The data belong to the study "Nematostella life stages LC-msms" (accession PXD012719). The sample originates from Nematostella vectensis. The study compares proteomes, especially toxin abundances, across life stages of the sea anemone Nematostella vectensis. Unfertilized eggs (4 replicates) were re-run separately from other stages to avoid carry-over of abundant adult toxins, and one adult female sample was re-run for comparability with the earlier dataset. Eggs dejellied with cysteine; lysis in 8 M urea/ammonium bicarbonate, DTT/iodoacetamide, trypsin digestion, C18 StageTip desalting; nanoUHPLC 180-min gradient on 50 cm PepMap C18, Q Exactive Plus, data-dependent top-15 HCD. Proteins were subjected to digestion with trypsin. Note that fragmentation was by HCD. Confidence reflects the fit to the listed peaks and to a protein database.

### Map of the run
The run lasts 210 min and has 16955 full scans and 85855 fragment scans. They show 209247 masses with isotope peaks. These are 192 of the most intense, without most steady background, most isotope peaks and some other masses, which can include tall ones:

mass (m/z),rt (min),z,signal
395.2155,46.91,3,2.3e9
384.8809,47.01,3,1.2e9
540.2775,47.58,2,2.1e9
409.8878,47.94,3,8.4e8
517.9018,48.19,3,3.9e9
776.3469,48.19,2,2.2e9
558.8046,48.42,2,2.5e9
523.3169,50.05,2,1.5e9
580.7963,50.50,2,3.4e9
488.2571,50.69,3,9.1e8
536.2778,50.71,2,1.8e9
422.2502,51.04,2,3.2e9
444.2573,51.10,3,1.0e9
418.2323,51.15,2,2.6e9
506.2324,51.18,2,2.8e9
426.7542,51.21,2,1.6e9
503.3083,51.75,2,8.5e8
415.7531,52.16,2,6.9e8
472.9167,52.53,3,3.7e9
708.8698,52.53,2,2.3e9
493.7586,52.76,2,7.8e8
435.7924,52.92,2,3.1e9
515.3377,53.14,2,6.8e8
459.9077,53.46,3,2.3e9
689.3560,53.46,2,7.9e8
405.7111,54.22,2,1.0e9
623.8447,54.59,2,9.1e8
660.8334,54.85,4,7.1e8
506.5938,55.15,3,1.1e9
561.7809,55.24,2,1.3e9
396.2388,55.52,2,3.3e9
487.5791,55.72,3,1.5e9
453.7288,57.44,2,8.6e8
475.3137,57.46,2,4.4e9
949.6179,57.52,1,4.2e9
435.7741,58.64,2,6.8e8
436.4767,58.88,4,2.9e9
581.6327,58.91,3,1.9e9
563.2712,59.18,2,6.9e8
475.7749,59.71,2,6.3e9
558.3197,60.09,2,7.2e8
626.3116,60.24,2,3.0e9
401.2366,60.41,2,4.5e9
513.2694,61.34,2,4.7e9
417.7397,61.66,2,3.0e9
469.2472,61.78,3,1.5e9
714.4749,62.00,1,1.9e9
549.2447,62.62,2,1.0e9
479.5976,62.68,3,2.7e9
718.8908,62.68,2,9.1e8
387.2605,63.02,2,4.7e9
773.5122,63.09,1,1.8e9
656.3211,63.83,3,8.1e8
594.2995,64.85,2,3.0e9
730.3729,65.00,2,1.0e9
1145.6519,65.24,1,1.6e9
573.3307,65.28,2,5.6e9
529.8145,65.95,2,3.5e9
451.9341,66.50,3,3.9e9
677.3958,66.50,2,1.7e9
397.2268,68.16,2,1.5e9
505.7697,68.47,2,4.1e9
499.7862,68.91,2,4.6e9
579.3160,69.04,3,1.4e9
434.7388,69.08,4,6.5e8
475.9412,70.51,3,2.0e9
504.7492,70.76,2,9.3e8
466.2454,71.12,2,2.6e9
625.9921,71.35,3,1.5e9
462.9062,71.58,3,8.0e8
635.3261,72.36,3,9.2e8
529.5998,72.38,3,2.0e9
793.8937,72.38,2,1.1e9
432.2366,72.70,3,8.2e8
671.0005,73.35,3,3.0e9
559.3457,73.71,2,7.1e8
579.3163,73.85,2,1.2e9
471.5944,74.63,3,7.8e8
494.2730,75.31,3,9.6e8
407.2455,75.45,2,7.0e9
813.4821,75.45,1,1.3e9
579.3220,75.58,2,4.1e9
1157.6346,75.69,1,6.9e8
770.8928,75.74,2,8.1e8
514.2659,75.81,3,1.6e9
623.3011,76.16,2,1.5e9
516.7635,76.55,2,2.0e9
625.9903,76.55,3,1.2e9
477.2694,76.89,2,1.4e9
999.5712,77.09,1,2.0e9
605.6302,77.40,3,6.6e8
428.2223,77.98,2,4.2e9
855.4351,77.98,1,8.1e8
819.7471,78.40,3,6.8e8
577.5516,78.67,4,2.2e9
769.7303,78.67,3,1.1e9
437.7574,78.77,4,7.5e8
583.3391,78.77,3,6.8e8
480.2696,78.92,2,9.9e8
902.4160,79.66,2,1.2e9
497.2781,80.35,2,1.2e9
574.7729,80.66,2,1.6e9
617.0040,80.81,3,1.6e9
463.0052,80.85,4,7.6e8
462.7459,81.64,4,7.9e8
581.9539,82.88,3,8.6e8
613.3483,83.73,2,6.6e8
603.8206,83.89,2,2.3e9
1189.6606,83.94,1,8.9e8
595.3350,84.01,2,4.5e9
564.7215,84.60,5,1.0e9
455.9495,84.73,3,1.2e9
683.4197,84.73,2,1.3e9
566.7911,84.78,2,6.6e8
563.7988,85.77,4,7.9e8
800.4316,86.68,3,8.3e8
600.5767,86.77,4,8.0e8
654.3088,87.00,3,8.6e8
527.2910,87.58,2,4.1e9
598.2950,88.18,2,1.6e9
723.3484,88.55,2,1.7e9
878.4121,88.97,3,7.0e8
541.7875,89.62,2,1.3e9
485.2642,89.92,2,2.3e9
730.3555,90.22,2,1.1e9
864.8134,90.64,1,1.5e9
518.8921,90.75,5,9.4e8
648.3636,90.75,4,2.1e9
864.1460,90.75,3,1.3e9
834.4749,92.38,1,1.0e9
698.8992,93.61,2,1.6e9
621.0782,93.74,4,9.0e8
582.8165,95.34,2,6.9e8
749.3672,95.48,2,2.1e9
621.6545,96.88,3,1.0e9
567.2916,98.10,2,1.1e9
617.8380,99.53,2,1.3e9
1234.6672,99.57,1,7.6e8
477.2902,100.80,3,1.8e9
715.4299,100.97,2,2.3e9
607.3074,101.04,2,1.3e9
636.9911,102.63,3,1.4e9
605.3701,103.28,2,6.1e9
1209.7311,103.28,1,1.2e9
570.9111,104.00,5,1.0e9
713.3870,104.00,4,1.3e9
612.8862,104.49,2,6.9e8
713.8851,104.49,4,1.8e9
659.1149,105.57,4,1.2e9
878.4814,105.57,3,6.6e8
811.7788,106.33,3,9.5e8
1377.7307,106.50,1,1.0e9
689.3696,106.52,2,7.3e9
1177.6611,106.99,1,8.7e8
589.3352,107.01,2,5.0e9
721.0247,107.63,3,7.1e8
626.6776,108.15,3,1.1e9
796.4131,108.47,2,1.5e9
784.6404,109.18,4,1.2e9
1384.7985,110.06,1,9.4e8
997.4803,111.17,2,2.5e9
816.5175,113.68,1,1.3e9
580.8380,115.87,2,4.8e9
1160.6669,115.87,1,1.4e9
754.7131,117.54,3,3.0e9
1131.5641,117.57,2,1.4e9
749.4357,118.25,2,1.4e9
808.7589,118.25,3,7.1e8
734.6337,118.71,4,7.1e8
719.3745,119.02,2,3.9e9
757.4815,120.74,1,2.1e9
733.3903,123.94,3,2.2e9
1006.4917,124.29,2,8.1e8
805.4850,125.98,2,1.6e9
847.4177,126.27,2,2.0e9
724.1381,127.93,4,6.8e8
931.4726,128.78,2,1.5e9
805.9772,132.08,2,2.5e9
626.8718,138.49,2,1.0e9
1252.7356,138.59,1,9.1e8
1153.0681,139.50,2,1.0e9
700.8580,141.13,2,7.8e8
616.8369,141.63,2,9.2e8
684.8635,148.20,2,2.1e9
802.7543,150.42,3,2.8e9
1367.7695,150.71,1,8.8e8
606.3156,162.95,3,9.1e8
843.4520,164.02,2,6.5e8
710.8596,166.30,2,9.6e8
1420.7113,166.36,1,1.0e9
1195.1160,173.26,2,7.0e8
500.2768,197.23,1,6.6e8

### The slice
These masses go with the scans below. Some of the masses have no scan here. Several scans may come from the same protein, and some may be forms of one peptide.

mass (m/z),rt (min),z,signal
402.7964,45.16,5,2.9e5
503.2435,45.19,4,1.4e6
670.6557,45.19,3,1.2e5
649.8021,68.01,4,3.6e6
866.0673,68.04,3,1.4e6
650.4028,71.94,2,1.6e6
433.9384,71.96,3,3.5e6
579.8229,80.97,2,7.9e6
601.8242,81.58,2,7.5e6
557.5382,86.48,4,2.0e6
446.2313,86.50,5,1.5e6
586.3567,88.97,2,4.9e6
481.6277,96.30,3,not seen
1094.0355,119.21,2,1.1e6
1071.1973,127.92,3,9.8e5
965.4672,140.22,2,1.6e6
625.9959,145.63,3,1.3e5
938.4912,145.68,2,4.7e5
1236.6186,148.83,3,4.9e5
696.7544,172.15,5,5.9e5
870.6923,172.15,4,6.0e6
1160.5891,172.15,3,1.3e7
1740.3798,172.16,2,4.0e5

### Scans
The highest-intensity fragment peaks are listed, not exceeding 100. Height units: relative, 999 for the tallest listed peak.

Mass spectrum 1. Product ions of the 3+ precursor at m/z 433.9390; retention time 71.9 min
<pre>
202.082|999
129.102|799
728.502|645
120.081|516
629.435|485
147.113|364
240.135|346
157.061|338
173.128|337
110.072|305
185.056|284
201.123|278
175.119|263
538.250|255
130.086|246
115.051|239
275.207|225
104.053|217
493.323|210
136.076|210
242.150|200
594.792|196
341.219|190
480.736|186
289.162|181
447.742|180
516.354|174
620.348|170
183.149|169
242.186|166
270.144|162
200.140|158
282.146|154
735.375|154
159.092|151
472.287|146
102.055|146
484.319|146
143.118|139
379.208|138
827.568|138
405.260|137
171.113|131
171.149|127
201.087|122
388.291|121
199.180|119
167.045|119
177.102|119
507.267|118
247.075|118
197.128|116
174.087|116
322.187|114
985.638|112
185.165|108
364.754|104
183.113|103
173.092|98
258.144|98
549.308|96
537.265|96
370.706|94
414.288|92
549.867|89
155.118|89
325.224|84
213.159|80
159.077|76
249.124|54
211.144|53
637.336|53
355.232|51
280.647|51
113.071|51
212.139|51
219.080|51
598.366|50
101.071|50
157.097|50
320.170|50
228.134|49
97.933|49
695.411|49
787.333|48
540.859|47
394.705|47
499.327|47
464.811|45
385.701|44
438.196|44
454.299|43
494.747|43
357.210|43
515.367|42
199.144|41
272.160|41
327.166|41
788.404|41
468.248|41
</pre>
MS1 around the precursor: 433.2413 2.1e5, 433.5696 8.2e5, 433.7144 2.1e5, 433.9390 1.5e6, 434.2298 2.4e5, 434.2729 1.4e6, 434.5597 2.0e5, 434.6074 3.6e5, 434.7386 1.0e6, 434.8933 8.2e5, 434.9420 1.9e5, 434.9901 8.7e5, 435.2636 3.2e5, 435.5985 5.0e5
Peptide candidates:
* SNLGTVVLQLKK (confidence 99%)
Explained peaks: Q immonium = 101.071 | y1-H2O = 129.102 | y1-NH3 = 130.086 | y1 = 147.113 | a2 = 174.087 | b2-NH3 = 185.056 | b2 = 202.082 | int GTV-H2O = 240.135 | int GTV = 258.144 | int LGT = 272.160 | y2 = 275.207 | int VLQ = 341.219 | int LQL = 355.232 | int GTVV = 357.210 | y6²⁺ = 364.754 | y3 = 388.291 | y7²⁺ = 414.288 | int VLQL = 454.299 | y8²⁺ = 464.811 | y9-H2O²⁺ = 484.319 | y9²⁺ = 493.323 | y4-NH3 = 499.327 | y4 = 516.354 | y10-H2O²⁺ = 540.859 | y10²⁺ = 549.867 | y11-NH3²⁺ = 598.366 | y5 = 629.435 | y6 = 728.502 | y7 = 827.568 | y9 = 985.638

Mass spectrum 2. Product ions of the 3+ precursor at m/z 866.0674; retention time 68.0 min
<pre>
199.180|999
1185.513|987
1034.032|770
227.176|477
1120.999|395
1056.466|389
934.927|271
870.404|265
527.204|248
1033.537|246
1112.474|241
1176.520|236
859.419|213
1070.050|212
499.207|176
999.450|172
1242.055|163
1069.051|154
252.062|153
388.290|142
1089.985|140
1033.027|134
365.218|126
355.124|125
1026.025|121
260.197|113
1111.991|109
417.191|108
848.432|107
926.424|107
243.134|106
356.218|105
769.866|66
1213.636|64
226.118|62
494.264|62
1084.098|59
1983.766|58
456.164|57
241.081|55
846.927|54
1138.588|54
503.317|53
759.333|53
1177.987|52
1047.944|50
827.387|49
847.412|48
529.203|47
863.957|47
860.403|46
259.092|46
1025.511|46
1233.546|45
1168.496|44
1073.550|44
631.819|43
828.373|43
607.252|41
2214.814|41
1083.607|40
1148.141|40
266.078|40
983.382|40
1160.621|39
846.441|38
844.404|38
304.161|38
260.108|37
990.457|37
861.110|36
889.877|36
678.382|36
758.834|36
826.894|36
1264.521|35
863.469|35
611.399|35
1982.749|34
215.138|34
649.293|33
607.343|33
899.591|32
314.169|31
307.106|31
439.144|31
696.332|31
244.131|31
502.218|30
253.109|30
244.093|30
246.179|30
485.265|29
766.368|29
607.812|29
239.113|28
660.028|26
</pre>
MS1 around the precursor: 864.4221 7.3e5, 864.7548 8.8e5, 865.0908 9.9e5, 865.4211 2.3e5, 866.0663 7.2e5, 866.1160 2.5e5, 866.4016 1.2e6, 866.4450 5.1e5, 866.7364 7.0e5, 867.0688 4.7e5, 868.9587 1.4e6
Peptide candidates:
* LLEENEESNFEREEESEDKIK (confidence 99%)
Explained peaks: a2 = 199.180 | int LE-CO = 215.138 | b2 = 227.176 | int EE-H2O = 241.081 | int LE = 243.134 | int EN = 244.093 | int DK = 244.131 | int EE = 259.092 | y2 = 260.197 | b3 = 356.218 | y3 = 388.290 | b4 = 485.265 | y4 = 503.317 | y10²⁺ = 631.819 | y11²⁺ = 696.332 | y12²⁺ = 769.866 | y13²⁺ = 826.894 | y20³⁺ = 828.373 | y7 = 848.432 | prec-NH3³⁺ = 860.403 | y14²⁺ = 870.404 | b8-H2O = 926.424 | y15²⁺ = 934.927 | y16-H2O²⁺ = 990.457 | y16²⁺ = 999.450 | y17-NH3²⁺ = 1047.944 | y17²⁺ = 1056.466 | y18-H2O²⁺ = 1111.991 | y18-NH3²⁺ = 1112.474 | y18²⁺ = 1120.999 | y19-H2O²⁺ = 1176.520 | y19²⁺ = 1185.513 | y20-NH3²⁺ = 1233.546 | y20²⁺ = 1242.055

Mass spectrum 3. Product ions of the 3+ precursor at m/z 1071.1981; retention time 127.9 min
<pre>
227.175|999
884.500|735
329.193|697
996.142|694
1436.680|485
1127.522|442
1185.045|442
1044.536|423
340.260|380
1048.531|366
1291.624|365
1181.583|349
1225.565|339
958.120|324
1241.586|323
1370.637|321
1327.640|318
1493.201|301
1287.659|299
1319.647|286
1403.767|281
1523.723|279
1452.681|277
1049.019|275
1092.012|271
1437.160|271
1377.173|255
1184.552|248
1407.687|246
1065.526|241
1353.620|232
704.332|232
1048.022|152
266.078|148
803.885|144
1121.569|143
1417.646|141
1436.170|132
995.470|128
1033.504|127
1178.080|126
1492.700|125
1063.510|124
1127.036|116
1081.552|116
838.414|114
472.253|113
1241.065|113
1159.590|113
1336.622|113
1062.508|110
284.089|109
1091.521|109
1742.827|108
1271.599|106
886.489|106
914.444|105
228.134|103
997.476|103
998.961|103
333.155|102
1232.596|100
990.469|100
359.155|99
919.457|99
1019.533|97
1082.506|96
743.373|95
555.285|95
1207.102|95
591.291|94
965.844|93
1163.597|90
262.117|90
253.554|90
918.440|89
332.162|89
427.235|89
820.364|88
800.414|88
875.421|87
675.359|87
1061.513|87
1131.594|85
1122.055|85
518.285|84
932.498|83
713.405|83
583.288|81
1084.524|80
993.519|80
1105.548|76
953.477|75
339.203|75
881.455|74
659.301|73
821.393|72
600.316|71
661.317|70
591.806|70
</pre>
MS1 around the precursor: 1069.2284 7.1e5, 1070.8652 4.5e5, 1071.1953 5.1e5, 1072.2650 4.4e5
Peptide candidates:
* IIIMSATLDAGKFQDYFDHC[+57.0215]PLMTIPGR as its M+1 isotope (confidence 85%)
* IIIMSATLDAGKFQ[+0.9840]DYFDHC[+57.0215]PLMTIPGR (confidence 15%)
A deamidated peptide is hard to tell from a heavier isotope of the unmodified one.
Explained peaks, taking the likeliest candidate: b2 = 227.175 | y3 = 329.193 | int IMS = 332.162 | b3 = 340.260 | y10²⁺ = 591.291 | y13²⁺ = 803.885 | y8 = 884.500 | y26³⁺ = 995.470 | y16²⁺ = 998.961 | y9 = 1044.536 | y18-H2O²⁺ = 1082.506 | y18²⁺ = 1091.521 | y19²⁺ = 1127.036 | y10-H2O = 1163.597 | y10 = 1181.583 | y20²⁺ = 1184.552 | y20²⁺ isotope = 1185.045 | y21-NH3²⁺ = 1232.596 | y21²⁺ = 1241.065 | y22²⁺ = 1291.624 | y24²⁺ = 1370.637 | y25²⁺ = 1436.170 | y25²⁺ isotope = 1436.680 | y26²⁺ = 1492.700 | y26²⁺ isotope = 1493.201

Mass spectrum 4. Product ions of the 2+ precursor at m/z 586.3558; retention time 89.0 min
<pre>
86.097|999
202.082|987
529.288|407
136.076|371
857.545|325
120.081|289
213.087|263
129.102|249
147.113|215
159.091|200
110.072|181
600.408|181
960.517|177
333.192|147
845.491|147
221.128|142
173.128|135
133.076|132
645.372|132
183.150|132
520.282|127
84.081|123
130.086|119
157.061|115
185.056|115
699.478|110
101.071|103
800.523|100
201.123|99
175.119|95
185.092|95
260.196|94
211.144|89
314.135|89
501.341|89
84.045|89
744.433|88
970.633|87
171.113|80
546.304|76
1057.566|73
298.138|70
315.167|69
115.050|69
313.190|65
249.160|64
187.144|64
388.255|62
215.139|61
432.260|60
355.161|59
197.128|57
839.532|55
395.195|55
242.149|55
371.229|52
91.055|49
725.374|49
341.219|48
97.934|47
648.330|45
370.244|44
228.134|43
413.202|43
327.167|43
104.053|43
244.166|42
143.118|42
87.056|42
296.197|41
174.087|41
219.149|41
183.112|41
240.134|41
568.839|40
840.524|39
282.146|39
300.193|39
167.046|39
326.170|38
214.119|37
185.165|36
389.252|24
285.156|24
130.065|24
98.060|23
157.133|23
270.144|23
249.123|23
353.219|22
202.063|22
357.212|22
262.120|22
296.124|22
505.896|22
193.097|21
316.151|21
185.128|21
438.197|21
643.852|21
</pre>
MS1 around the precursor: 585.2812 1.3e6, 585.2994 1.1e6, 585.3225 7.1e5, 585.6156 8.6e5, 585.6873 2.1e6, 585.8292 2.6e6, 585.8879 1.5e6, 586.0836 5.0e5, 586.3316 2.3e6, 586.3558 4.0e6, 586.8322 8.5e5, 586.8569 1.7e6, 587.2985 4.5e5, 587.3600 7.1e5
Relative to scan 1, this peptide measures about 128.10 Da lighter. Recurring here: scan 1's b2 and y1. Moved by the same mass: scan 1's y3 to 260.196 (y2 here), y4 to 388.255 (y3 here), y5 to 501.341 (y4 here), y6 to 600.408 (y5 here), y7 to 699.478 (y6 here).
Peptide candidates:
* SNLGTVVLQLK (confidence 99%)
Explained peaks: Q-NH3 immonium = 84.045 | K-NH3 immonium = 84.081 | L/I immonium = 86.097 | N immonium = 87.056 | Q immonium = 101.071 | y1-H2O = 129.102 | y1-NH3 = 130.086 | y1 = 147.113 | a2 = 174.087 | b2-NH3 = 185.056 | b2 = 202.082 | y2 = 260.196 | int NLG = 285.156 | b3-NH3 = 298.138 | int TVV = 300.193 | b3 = 315.167 | int VLQ = 341.219 | b4-NH3 = 355.161 | int GTVV = 357.212 | y3-H2O = 370.244 | y3-NH3 = 371.229 | y3 = 388.255 | y4 = 501.341 | y5 = 600.408 | y6 = 699.478 | y7 = 800.523 | y8-H2O = 839.532 | y8-NH3 = 840.524 | y8 = 857.545 | y9 = 970.633

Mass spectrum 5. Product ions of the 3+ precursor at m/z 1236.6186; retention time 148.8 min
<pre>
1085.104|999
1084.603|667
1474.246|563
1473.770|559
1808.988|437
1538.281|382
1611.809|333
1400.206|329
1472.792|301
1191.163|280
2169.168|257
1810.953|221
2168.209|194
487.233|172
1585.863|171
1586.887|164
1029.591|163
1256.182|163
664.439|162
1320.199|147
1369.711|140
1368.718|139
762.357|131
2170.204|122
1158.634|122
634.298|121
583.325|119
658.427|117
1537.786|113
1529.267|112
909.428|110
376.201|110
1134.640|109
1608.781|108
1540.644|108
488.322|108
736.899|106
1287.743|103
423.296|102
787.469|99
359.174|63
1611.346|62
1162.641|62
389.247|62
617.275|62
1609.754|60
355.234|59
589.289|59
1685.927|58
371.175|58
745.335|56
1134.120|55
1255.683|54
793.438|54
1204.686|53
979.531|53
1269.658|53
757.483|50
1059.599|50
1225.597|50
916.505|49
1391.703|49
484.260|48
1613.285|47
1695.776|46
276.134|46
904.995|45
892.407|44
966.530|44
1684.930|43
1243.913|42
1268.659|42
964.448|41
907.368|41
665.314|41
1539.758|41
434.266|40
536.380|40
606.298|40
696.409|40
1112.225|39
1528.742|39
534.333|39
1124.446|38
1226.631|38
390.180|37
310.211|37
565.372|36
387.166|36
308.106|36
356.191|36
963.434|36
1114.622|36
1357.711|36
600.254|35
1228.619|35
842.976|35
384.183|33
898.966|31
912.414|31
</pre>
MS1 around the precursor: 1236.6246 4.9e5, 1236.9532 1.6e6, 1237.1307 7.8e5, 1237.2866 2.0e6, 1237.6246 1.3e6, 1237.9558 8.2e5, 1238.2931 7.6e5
Peptide candidates:
* MLNQFQFC[+57.0215]EEGGVPLC[+57.0215]LVIGEKELEEGIVTLR (confidence 99%)
Explained peaks: int QF = 276.134 | int FC[+57.0215] = 308.106 | int VPL = 310.211 | int LNQ = 356.191 | b3 = 359.174 | int PLC[+57.0215] = 371.175 | y3 = 389.247 | int PLC[+57.0215]L = 484.260 | b4 = 487.233 | y4 = 488.322 | int PLC[+57.0215]LV = 583.325 | b5-NH3 = 617.275 | b5 = 634.298 | y6 = 658.427 | int PLC[+57.0215]LVI = 696.409 | y13²⁺ = 736.899 | b6-NH3 = 745.335 | b6 = 762.357 | y7 = 787.469 | y14²⁺ = 793.438 | y15²⁺ = 842.976 | b7-NH3 = 892.407 | b7 = 909.428 | y8 = 916.505 | y17²⁺ = 979.531 | y9 = 1029.591 | y19²⁺ = 1084.603 | y19²⁺ isotope = 1085.104 | y20²⁺ = 1134.120 | y10 = 1158.634 | y21²⁺ = 1162.641 | y22²⁺ = 1191.163 | y23²⁺ = 1255.683 | y24²⁺ = 1320.199 | y25-NH3²⁺ = 1391.703 | y25²⁺ = 1400.206 | y13 = 1472.792 | y26²⁺ = 1473.770 | y27-NH3²⁺ = 1529.267 | y27²⁺ = 1537.786 | y27²⁺ isotope = 1538.281 | b13 = 1540.644 | y14 = 1585.863 | y28²⁺ = 1611.346 | y15 = 1684.930 | y15 isotope = 1685.927 | y19 = 2168.209

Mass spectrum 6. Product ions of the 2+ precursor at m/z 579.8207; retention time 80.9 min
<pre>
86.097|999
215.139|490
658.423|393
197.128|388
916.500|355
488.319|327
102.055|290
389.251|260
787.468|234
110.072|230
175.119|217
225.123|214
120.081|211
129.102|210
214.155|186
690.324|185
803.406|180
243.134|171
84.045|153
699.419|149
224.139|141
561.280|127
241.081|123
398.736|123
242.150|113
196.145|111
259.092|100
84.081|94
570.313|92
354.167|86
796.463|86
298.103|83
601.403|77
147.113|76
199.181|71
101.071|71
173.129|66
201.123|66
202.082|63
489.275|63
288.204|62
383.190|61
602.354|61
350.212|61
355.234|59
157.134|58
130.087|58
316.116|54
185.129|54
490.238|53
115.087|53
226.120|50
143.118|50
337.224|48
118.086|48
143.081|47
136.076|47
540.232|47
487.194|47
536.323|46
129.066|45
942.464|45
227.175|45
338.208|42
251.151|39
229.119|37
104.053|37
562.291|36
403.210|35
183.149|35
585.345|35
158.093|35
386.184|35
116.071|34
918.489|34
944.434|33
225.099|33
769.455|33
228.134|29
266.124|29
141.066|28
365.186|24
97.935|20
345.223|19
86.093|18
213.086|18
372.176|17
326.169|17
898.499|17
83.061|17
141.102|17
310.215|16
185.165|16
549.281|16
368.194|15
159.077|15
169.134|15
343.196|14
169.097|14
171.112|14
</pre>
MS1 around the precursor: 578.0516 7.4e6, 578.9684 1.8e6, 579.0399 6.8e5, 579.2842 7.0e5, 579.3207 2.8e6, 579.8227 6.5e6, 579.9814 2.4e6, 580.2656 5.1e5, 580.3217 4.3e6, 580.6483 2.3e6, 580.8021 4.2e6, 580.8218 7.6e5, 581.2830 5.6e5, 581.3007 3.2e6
Relative to scan 5, this peptide measures about 2549.21 Da lighter. Recurring here: scan 5's y3, y4, y6 and y7.
Peptide candidates:
* ELEEGIVTLR (confidence 99%)
Explained peaks: E-H2O immonium = 84.045 | L/I immonium = 86.097 | a1 = 102.055 | int GI-CO = 143.118 | y1-NH3 = 158.093 | int GI = 171.112 | int VT-CO = 173.129 | y1 = 175.119 | int VT = 201.123 | a2 = 215.139 | b2-H2O = 225.123 | int EE-H2O = 241.081 | b2 = 243.134 | int EE = 259.092 | y2 = 288.204 | int EEG-H2O = 298.103 | int EEG = 316.116 | b3-H2O = 354.167 | b3 = 372.176 | y3 = 389.251 | y4 = 488.319 | b5-H2O = 540.232 | y5 = 601.403 | y6 = 658.423 | y7-H2O = 769.455 | y7 = 787.468 | y8-H2O = 898.499

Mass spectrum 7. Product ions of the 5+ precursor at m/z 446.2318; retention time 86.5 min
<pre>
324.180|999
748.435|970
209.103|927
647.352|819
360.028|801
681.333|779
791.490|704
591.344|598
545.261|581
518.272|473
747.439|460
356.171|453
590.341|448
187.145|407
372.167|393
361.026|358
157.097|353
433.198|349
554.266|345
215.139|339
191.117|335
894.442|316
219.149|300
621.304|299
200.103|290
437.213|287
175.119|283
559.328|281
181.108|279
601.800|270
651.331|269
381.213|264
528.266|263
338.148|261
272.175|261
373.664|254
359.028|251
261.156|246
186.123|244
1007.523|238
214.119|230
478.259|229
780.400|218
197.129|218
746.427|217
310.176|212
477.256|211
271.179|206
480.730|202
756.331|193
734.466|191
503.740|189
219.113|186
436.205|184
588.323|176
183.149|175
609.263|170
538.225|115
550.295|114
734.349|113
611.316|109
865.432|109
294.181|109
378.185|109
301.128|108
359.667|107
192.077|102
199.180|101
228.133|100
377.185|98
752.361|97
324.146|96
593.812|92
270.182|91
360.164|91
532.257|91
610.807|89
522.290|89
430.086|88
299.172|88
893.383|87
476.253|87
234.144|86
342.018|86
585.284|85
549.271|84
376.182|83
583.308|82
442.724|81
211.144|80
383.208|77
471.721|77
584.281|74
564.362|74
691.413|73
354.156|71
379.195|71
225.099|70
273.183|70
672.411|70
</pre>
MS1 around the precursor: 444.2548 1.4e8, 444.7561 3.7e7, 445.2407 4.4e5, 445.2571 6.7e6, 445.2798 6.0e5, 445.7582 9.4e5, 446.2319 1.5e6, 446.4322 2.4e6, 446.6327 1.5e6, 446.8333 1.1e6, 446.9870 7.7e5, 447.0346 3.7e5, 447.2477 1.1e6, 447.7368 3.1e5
Peptide candidates:
* FAHIDGDHLTLLNVYHAYK (confidence 99%)
Explained peaks: a2 = 191.117 | b2 = 219.113 | y2 = 310.176 | b3 = 356.171 | int YHA = 372.167 | y3 = 381.213 | int AHID = 437.213 | b9²⁺ = 503.740 | y4 = 518.272 | b10-H2O²⁺ = 545.261 | b10²⁺ = 554.266 | b5 = 584.281 | b11-H2O²⁺ = 601.800 | b11²⁺ = 610.807 | y5 = 681.333 | b7 = 756.331 | y6 = 780.400 | b8 = 893.383 | y7 = 894.442 | y8 = 1007.523

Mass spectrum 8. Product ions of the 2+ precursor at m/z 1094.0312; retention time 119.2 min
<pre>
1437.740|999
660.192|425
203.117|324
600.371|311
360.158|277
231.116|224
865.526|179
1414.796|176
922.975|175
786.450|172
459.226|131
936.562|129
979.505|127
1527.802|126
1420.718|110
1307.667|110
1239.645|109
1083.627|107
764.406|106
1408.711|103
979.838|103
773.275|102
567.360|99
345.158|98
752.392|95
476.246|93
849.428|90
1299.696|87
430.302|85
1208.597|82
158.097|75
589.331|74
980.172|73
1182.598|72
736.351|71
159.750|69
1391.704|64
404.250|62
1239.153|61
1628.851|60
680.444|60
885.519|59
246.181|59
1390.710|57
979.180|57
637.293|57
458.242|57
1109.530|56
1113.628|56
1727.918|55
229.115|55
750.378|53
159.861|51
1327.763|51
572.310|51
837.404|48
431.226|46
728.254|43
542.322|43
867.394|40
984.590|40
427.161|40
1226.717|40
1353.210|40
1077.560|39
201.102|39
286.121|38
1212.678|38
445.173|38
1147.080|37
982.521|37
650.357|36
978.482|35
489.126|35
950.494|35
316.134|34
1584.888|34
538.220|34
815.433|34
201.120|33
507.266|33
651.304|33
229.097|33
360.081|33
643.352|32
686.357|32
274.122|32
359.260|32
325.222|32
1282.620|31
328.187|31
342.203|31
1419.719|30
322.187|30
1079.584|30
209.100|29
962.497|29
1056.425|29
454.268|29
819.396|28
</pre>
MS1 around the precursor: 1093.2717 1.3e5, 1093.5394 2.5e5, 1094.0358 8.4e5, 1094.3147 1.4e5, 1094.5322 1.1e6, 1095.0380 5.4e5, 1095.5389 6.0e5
Peptide candidates:
* C[+39.9949]SEENGISTLEVVWPVKEK (confidence 70%)
Explained peaks: b3 = 360.081 | y3 = 404.250 | b4 = 489.126 | y5 = 600.371 | b6 = 660.192 | b7 = 773.275 | y6 = 786.450 | y7 = 885.519 | y8 = 984.590 | b10-H2O = 1056.425 | y9 = 1113.628 | y10 = 1226.717 | y11 = 1327.763 | y12 = 1414.796 | y14 = 1584.888

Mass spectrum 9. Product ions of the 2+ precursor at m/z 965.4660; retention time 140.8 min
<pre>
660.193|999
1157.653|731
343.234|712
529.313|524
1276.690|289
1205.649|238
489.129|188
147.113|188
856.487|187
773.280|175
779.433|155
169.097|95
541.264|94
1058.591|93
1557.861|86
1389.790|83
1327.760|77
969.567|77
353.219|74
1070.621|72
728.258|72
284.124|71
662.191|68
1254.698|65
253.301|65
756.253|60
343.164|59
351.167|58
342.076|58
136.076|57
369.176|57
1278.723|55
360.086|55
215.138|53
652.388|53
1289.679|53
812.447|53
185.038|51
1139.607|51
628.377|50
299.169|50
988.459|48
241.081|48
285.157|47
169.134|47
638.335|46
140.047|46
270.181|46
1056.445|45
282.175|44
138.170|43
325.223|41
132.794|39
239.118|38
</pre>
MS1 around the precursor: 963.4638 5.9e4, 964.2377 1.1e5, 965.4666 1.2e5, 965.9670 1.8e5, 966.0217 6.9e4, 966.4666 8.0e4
Peptide candidates:
* C[+39.9949]SEENGISTLEVVWPVK (confidence 70%)
Explained peaks: y1 = 147.113 | int TL = 215.138 | int NGI = 285.157 | y3-H2O = 325.223 | b3-H2O = 342.076 | y3 = 343.234 | b3 = 360.086 | b4 = 489.129 | y4 = 529.313 | y5 = 628.377 | b6 = 660.193 | b7-NH3 = 756.253 | b7 = 773.280 | y7 = 856.487 | y8 = 969.567 | y9 = 1070.621 | y10 = 1157.653 | y12 = 1327.760

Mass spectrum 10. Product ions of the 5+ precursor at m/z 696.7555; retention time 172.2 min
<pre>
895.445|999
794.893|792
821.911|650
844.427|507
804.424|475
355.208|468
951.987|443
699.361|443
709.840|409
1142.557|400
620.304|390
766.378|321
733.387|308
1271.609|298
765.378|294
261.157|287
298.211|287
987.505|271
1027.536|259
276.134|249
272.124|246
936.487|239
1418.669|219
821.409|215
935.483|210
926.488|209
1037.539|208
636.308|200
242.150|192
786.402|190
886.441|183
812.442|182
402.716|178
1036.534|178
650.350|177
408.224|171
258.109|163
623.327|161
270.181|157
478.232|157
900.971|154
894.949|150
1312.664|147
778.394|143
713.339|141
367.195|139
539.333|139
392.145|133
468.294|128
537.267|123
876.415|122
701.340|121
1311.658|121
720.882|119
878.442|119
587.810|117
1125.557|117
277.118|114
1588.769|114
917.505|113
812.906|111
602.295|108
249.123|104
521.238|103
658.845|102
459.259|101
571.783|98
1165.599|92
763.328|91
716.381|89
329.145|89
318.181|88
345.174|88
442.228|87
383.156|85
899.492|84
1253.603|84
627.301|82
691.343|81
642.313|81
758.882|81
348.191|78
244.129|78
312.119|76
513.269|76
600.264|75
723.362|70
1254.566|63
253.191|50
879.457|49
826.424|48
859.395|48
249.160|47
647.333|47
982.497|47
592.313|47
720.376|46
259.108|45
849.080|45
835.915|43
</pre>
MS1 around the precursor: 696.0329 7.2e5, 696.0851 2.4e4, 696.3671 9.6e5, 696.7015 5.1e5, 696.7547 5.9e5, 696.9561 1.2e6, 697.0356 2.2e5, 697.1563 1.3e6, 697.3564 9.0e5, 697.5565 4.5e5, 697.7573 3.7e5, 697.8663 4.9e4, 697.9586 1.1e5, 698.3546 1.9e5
Peptide candidates:
* FQSSAVLALQEAAEAYLVGLFEDTNLC[+57.0215]AIHAK (confidence 99%)
Explained peaks: int LQ = 242.150 | int FE-CO = 249.123 | int QE = 258.109 | b2-NH3 = 259.108 | int LVG = 270.181 | int EAA = 272.124 | b2 = 276.134 | int FE = 277.118 | int GLF = 318.181 | int QEA = 329.145 | int SSAV = 345.174 | int AYL = 348.191 | y3 = 355.208 | int FED = 392.145 | int ALQE = 442.228 | y4 = 468.294 | b5 = 521.238 | y5 = 539.333 | y10²⁺ = 571.783 | a6 = 592.313 | b6-H2O = 602.295 | b6 = 620.304 | y11-H2O²⁺ = 627.301 | y11²⁺ = 636.308 | y6 = 699.361 | y12²⁺ = 709.840 | b7 = 733.387 | y13²⁺ = 766.378 | y14²⁺ = 794.893 | b8 = 804.424 | y7 = 812.442 | y15-NH3²⁺ = 835.915 | y15²⁺ = 844.427 | b9-H2O = 899.492 | y16²⁺ = 900.971 | b9 = 917.505 | y8 = 926.488 | y17²⁺ = 982.497 | y9 = 1027.536 | y10 = 1142.557 | y11-H2O = 1253.603 | y11-NH3 = 1254.566 | y11 = 1271.609 | y12 = 1418.669 | y14 = 1588.769
Probably co-isolated: LAIFSDKFQTGLDLEFNK (3+), giving y2 = 261.157 | b3 = 298.211 | y3 = 408.224 | y4 = 537.267 | y5 = 650.350 | y6 = 765.378 | y8 = 935.483 | y9 = 1036.534 | y11 = 1311.658

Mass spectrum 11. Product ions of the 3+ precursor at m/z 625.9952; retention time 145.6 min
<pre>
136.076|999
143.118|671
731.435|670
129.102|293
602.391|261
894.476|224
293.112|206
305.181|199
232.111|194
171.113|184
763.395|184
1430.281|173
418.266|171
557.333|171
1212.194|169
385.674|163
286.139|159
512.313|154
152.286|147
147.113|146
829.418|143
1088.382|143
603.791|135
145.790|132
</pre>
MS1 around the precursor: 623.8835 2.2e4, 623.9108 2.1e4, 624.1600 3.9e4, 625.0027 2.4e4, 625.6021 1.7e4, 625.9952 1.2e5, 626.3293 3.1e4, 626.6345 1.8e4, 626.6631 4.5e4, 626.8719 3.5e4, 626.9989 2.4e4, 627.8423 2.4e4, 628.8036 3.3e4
Peptide candidates:
* GLDYYTGVIYEAILTGK (confidence 99%)
Explained peaks: y1-H2O = 129.102 | Y immonium = 136.076 | a2 = 143.118 | y1 = 147.113 | b2 = 171.113 | b3 = 286.139 | int YE = 293.112 | y3 = 305.181 | y4 = 418.266 | y6 = 602.391 | y7 = 731.435

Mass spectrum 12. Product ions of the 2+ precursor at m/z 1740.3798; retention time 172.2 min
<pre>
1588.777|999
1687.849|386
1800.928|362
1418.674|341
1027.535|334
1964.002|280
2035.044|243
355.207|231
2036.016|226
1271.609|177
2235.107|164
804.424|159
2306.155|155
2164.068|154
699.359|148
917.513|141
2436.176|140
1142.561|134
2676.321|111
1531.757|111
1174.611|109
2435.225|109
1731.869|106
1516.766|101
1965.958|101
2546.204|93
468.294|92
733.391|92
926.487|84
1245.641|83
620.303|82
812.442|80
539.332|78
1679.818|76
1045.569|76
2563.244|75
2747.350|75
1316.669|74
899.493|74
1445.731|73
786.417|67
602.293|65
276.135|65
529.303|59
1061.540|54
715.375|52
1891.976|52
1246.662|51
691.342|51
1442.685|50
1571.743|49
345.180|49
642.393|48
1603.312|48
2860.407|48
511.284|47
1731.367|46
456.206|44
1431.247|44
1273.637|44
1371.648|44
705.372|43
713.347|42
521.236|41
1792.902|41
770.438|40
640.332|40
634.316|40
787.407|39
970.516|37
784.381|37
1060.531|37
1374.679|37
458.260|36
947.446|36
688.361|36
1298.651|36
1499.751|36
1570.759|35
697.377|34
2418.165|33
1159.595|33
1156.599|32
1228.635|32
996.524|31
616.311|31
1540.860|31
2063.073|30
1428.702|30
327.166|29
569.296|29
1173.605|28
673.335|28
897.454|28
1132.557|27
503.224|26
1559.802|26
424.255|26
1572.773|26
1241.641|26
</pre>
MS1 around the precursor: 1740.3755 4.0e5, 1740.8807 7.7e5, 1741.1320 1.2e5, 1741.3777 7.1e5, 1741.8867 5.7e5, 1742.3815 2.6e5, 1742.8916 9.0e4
The same neutral mass as scan 10, in a different charge state and at about the same time. Recurring here: scan 10's y6, y7, y8, y9, y10, y11, y12 and y14.
Peptide candidates:
* FQSSAVLALQEAAEAYLVGLFEDTNLC[+57.0215]AIHAK (confidence 99%)
Explained peaks: b2 = 276.135 | y3 = 355.207 | y4 = 468.294 | b5-H2O = 503.224 | b5 = 521.236 | y5 = 539.332 | b6-H2O = 602.293 | b6 = 620.303 | y6 = 699.359 | b7-H2O = 715.375 | b7 = 733.391 | b8-H2O = 786.417 | b8-NH3 = 787.407 | b8 = 804.424 | y7 = 812.442 | b9-H2O = 899.493 | b9 = 917.513 | y8 = 926.487 | y9 = 1027.535 | b10 = 1045.569 | y10 = 1142.561 | b11-H2O = 1156.599 | b11 = 1174.611 | b12-NH3 = 1228.635 | b12 = 1245.641 | y11 = 1271.609 | b13 = 1316.669 | y12 = 1418.674 | b14-NH3 = 1428.702 | b14 = 1445.731 | b15-NH3 = 1499.751 | b15 = 1516.766 | y13 = 1531.757 | y14-H2O = 1570.759 | y14-NH3 = 1571.743 | y14 = 1588.777 | b16 = 1679.818 | y15 = 1687.849 | prec-H2O²⁺ = 1731.367 | prec-NH3²⁺ = 1731.869 | b17 = 1792.902 | y16 = 1800.928 | b18 = 1891.976 | y17 = 1964.002 | y18 = 2035.044 | y19 = 2164.068 | y20 = 2235.107 | y21 = 2306.155 | y22-NH3 = 2418.165 | y22 = 2435.225 | b23-NH3 = 2436.176 | y23-NH3 = 2546.204 | y23 = 2563.244 | y24 = 2676.321 | y25 = 2747.350

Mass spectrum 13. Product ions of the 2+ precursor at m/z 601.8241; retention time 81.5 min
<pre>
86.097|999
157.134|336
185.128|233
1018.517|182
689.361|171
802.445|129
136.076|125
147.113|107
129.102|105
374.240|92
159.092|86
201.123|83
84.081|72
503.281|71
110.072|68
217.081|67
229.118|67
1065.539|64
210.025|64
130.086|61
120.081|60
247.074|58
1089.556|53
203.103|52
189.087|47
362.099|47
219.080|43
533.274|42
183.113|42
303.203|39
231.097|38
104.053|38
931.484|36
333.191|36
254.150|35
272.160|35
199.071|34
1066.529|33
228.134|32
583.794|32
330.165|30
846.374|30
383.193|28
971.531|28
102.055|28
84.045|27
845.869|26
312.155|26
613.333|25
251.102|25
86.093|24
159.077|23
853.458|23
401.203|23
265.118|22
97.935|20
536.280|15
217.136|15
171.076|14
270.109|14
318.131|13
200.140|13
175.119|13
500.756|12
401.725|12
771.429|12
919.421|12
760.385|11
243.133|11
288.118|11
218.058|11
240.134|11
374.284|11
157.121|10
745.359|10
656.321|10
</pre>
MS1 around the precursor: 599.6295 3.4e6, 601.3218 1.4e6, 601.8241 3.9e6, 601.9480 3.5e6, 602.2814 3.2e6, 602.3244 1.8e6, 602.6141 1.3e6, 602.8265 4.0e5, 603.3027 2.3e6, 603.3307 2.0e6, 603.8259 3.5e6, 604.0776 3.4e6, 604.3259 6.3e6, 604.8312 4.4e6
Peptide candidates:
* LASELWEAGVK (confidence 99%)
Explained peaks: E-H2O immonium = 84.045 | K-NH3 immonium = 84.081 | L/I immonium = 86.097 | E immonium = 102.055 | y1-H2O = 129.102 | y1-NH3 = 130.086 | y1 = 147.113 | a2 = 157.134 | int AS = 159.077 | W immonium = 159.092 | b2 = 185.128 | int SE-CO = 189.087 | int SE-H2O = 199.071 | int SE = 217.081 | int AGV = 228.134 | int EL = 243.133 | b3-H2O = 254.150 | int ASE-H2O = 270.109 | b3 = 272.160 | int ASE = 288.118 | y3 = 303.203 | int SEL-H2O = 312.155 | int SEL = 330.165 | y4 = 374.240 | b4-H2O = 383.193 | b4 = 401.203 | y7²⁺ = 401.725 | y9-H2O²⁺ = 500.756 | y5 = 503.281 | y10-H2O²⁺ = 536.280 | y6 = 689.361 | y7 = 802.445 | y8 = 931.484 | y9 = 1018.517 | y10 = 1089.556

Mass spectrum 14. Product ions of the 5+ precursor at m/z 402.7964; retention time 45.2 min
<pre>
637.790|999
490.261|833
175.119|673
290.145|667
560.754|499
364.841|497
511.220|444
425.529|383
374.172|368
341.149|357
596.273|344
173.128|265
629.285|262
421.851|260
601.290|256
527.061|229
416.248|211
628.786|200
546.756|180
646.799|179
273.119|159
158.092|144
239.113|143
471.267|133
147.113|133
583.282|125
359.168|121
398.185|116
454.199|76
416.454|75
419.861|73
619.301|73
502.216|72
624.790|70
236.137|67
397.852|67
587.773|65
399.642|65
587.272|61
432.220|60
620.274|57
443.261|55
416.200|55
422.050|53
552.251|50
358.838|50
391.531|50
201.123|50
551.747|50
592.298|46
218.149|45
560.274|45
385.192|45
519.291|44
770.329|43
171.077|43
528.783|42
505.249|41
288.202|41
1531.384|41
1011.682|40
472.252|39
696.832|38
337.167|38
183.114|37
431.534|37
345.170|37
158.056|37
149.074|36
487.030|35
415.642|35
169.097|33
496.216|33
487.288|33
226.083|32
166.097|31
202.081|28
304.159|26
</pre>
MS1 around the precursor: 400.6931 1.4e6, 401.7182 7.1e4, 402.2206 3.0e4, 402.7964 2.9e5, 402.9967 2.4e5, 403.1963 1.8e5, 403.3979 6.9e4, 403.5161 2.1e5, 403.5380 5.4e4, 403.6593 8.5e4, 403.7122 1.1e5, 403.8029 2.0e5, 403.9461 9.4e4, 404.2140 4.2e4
Peptide candidates:
* HTQEHHHNVATVESLDR (confidence 99%)
Explained peaks: y1-NH3 = 158.092 | int TV-CO = 173.128 | y1 = 175.119 | int TV-H2O = 183.114 | int TV = 201.123 | b2 = 239.113 | y2-NH3 = 273.119 | y2 = 290.145 | b8³⁺ = 341.149 | b9³⁺ = 374.172 | b10³⁺ = 397.852 | b11³⁺ = 431.534 | b7²⁺ = 454.199 | y4-H2O = 472.252 | y4 = 490.261 | b4 = 496.216 | b8-H2O²⁺ = 502.216 | b8²⁺ = 511.220 | b9-H2O²⁺ = 551.747 | b9-H2O²⁺ isotope = 552.251 | b9²⁺ = 560.754 | b10-H2O²⁺ = 587.272 | b10-H2O²⁺ isotope = 587.773 | b10²⁺ = 596.273 | y5-H2O = 601.290 | y5 = 619.301 | b11-H2O²⁺ = 637.790 | b11²⁺ = 646.799 | b6 = 770.329

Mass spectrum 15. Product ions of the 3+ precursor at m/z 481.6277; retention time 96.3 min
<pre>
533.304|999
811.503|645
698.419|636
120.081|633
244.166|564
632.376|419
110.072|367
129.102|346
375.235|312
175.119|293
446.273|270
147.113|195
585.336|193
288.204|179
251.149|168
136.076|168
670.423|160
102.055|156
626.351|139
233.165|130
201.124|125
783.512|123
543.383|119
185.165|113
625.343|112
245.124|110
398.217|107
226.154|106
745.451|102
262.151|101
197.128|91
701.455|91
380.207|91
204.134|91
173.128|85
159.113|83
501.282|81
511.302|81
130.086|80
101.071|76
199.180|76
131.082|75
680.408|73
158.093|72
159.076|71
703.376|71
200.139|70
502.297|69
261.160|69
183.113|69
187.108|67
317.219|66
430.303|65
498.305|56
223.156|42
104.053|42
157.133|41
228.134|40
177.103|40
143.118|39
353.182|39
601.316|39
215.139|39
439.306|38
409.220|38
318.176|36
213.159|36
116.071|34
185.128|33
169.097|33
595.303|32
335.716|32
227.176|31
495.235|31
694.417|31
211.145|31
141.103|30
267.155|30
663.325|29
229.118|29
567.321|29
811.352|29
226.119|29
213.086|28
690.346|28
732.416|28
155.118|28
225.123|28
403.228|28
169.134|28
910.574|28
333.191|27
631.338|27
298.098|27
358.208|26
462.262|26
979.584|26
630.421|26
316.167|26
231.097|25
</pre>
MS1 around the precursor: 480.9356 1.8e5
Peptide candidates:
* IRVESLLVSAISR (confidence 99%)
Explained peaks: E immonium = 102.055 | y1-NH3 = 158.093 | y1 = 175.119 | y2-NH3 = 245.124 | y2 = 262.151 | y5²⁺ = 267.155 | y3-NH3 = 358.208 | y3 = 375.235 | y4 = 446.273 | b4 = 498.305 | y5 = 533.304 | b5-H2O = 567.321 | b5 = 585.336 | y6 = 632.376 | a6 = 670.423 | b6-H2O = 680.408 | b6 = 698.419 | y7 = 745.451 | a7 = 783.512 | b7 = 811.503 | b8 = 910.574 | b9-H2O = 979.584

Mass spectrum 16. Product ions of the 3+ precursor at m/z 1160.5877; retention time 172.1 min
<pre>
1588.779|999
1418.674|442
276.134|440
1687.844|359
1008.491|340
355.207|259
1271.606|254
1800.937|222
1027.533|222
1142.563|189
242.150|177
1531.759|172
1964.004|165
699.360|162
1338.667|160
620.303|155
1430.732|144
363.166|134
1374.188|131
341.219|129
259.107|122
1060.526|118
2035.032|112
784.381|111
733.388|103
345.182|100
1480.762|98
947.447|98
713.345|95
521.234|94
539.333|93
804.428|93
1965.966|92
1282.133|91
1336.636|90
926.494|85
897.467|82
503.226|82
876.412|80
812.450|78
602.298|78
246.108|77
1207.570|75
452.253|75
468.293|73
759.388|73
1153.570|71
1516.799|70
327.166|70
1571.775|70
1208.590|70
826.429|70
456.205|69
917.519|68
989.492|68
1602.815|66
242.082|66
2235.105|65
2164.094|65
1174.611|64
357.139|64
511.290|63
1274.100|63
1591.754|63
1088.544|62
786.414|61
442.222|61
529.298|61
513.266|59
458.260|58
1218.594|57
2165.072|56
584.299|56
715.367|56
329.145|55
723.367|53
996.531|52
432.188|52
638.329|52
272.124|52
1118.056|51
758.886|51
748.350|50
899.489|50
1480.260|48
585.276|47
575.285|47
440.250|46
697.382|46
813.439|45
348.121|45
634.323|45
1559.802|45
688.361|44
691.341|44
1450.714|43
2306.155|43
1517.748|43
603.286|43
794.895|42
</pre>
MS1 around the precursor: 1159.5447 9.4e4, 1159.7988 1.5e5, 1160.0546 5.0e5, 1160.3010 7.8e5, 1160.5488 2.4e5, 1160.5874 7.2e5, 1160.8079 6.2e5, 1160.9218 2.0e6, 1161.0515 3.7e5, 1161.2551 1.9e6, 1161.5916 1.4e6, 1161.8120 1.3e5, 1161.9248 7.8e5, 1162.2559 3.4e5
The same neutral mass as scan 10, in a different charge state and at about the same time. Recurring here: scan 10's y7, y8, y9, y10, y11, y12, y14 and y14²⁺.
Peptide candidates:
* FQSSAVLALQEAAEAYLVGLFEDTNLC[+57.0215]AIHAK (confidence 99%)
Explained peaks: int LQ = 242.150 | int SSA = 246.108 | b2-NH3 = 259.107 | int EAA = 272.124 | b2 = 276.134 | int QEA = 329.145 | y3 = 355.207 | b3 = 363.166 | b4-H2O = 432.188 | y4 = 468.293 | b5-H2O = 503.226 | b5 = 521.234 | y5 = 539.333 | b6-H2O = 602.298 | b6-NH3 = 603.286 | b6 = 620.303 | y6 = 699.360 | b7-H2O = 715.367 | b7 = 733.388 | b8-H2O = 786.414 | y14²⁺ = 794.895 | b8 = 804.428 | y7 = 812.450 | b9-H2O = 899.489 | b9 = 917.519 | y8 = 926.494 | y9 = 1027.533 | y20²⁺ = 1118.056 | y10 = 1142.563 | y21²⁺ = 1153.570 | b11 = 1174.611 | y11 = 1271.606 | y23²⁺ = 1282.133 | y24²⁺ = 1338.667 | y25²⁺ = 1374.188 | y12 = 1418.674 | y26²⁺ = 1430.732 | y27²⁺ = 1480.260 | y27²⁺ isotope = 1480.762 | y13 = 1531.759 | y14-NH3 = 1571.775 | y14 = 1588.779 | y30²⁺ = 1602.815 | y15 = 1687.844 | y16 = 1800.937 | y17 = 1964.004 | y18 = 2035.032 | y19 = 2164.094 | y20 = 2235.105 | y21 = 2306.155

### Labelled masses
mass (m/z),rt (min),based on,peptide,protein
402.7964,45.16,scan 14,HTQEHHHNVATVESLDR,UspA domain-containing protein (A7SNQ4)
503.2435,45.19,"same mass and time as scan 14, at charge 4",HTQEHHHNVATVESLDR,UspA domain-containing protein (A7SNQ4)
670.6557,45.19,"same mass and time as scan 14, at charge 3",HTQEHHHNVATVESLDR,UspA domain-containing protein (A7SNQ4)
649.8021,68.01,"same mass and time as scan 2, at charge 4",LLEENEESNFEREEESEDKIK,Tropomyosin (A7S0C0)
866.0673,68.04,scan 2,LLEENEESNFEREEESEDKIK,Tropomyosin (A7S0C0)
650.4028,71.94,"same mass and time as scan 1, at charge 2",SNLGTVVLQLKK,RNA helicase (A7SUG0)
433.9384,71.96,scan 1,SNLGTVVLQLKK,RNA helicase (A7SUG0)
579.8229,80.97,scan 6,ELEEGIVTLR,histidine--tRNA ligase (A7S3F9)
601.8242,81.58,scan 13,LASELWEAGVK,histidine--tRNA ligase (A7S3F9)
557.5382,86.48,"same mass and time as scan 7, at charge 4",FAHIDGDHLTLLNVYHAYK,RNA helicase (A7SUG0)
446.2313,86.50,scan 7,FAHIDGDHLTLLNVYHAYK,RNA helicase (A7SUG0)
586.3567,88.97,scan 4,SNLGTVVLQLK,RNA helicase (A7SUG0)
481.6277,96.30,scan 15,IRVESLLVSAISR,RNA helicase (A7SUG0)
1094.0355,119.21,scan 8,C[+39.9949]SEENGISTLEVVWPVKEK (uncertain),"Lysosome-associated membrane glycoprotein 5 (A7RTH6), if the peptide is right"
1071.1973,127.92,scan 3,IIIMSATLDAGKFQDYFDHC[+57.0215]PLMTIPGR as its M+1 isotope,RNA helicase (A7SUG0)
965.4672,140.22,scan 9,C[+39.9949]SEENGISTLEVVWPVK (uncertain),"Lysosome-associated membrane glycoprotein 5 (A7RTH6), if the peptide is right"
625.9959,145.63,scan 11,GLDYYTGVIYEAILTGK,histidine--tRNA ligase (A7S3F9)
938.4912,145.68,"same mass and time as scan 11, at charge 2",GLDYYTGVIYEAILTGK,histidine--tRNA ligase (A7S3F9)
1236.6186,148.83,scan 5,MLNQFQFC[+57.0215]EEGGVPLC[+57.0215]LVIGEKELEEGIVTLR,histidine--tRNA ligase (A7S3F9)
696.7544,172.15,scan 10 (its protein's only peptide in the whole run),FQSSAVLALQEAAEAYLVGLFEDTNLC[+57.0215]AIHAK,Core Histone H2A/H2B/H3 domain-containing protein (A7RJG4) (rests on one peptide)
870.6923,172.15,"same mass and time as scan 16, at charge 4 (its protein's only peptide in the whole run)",FQSSAVLALQEAAEAYLVGLFEDTNLC[+57.0215]AIHAK,Core Histone H2A/H2B/H3 domain-containing protein (A7RJG4) (rests on one peptide)
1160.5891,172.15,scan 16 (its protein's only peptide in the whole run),FQSSAVLALQEAAEAYLVGLFEDTNLC[+57.0215]AIHAK,Core Histone H2A/H2B/H3 domain-containing protein (A7RJG4) (rests on one peptide)
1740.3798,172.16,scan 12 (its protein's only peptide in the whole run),FQSSAVLALQEAAEAYLVGLFEDTNLC[+57.0215]AIHAK,Core Histone H2A/H2B/H3 domain-containing protein (A7RJG4) (rests on one peptide)

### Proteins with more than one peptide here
- Scans 1, 3, 4, 7 and 15: 5 peptides of RNA helicase (NEMVEDRAFT_v1g132292, A7SUG0). These scans cover residues 55-82, 218-230, 272-283 and 384-402 of its 469 residues.
- Scans 5, 6, 11 and 13: 4 peptides of histidine--tRNA ligase (NEMVEDRAFT_v1g185216, A7S3F9). These scans cover residues 337-353, 441-451 and 462-493 of its 519 residues.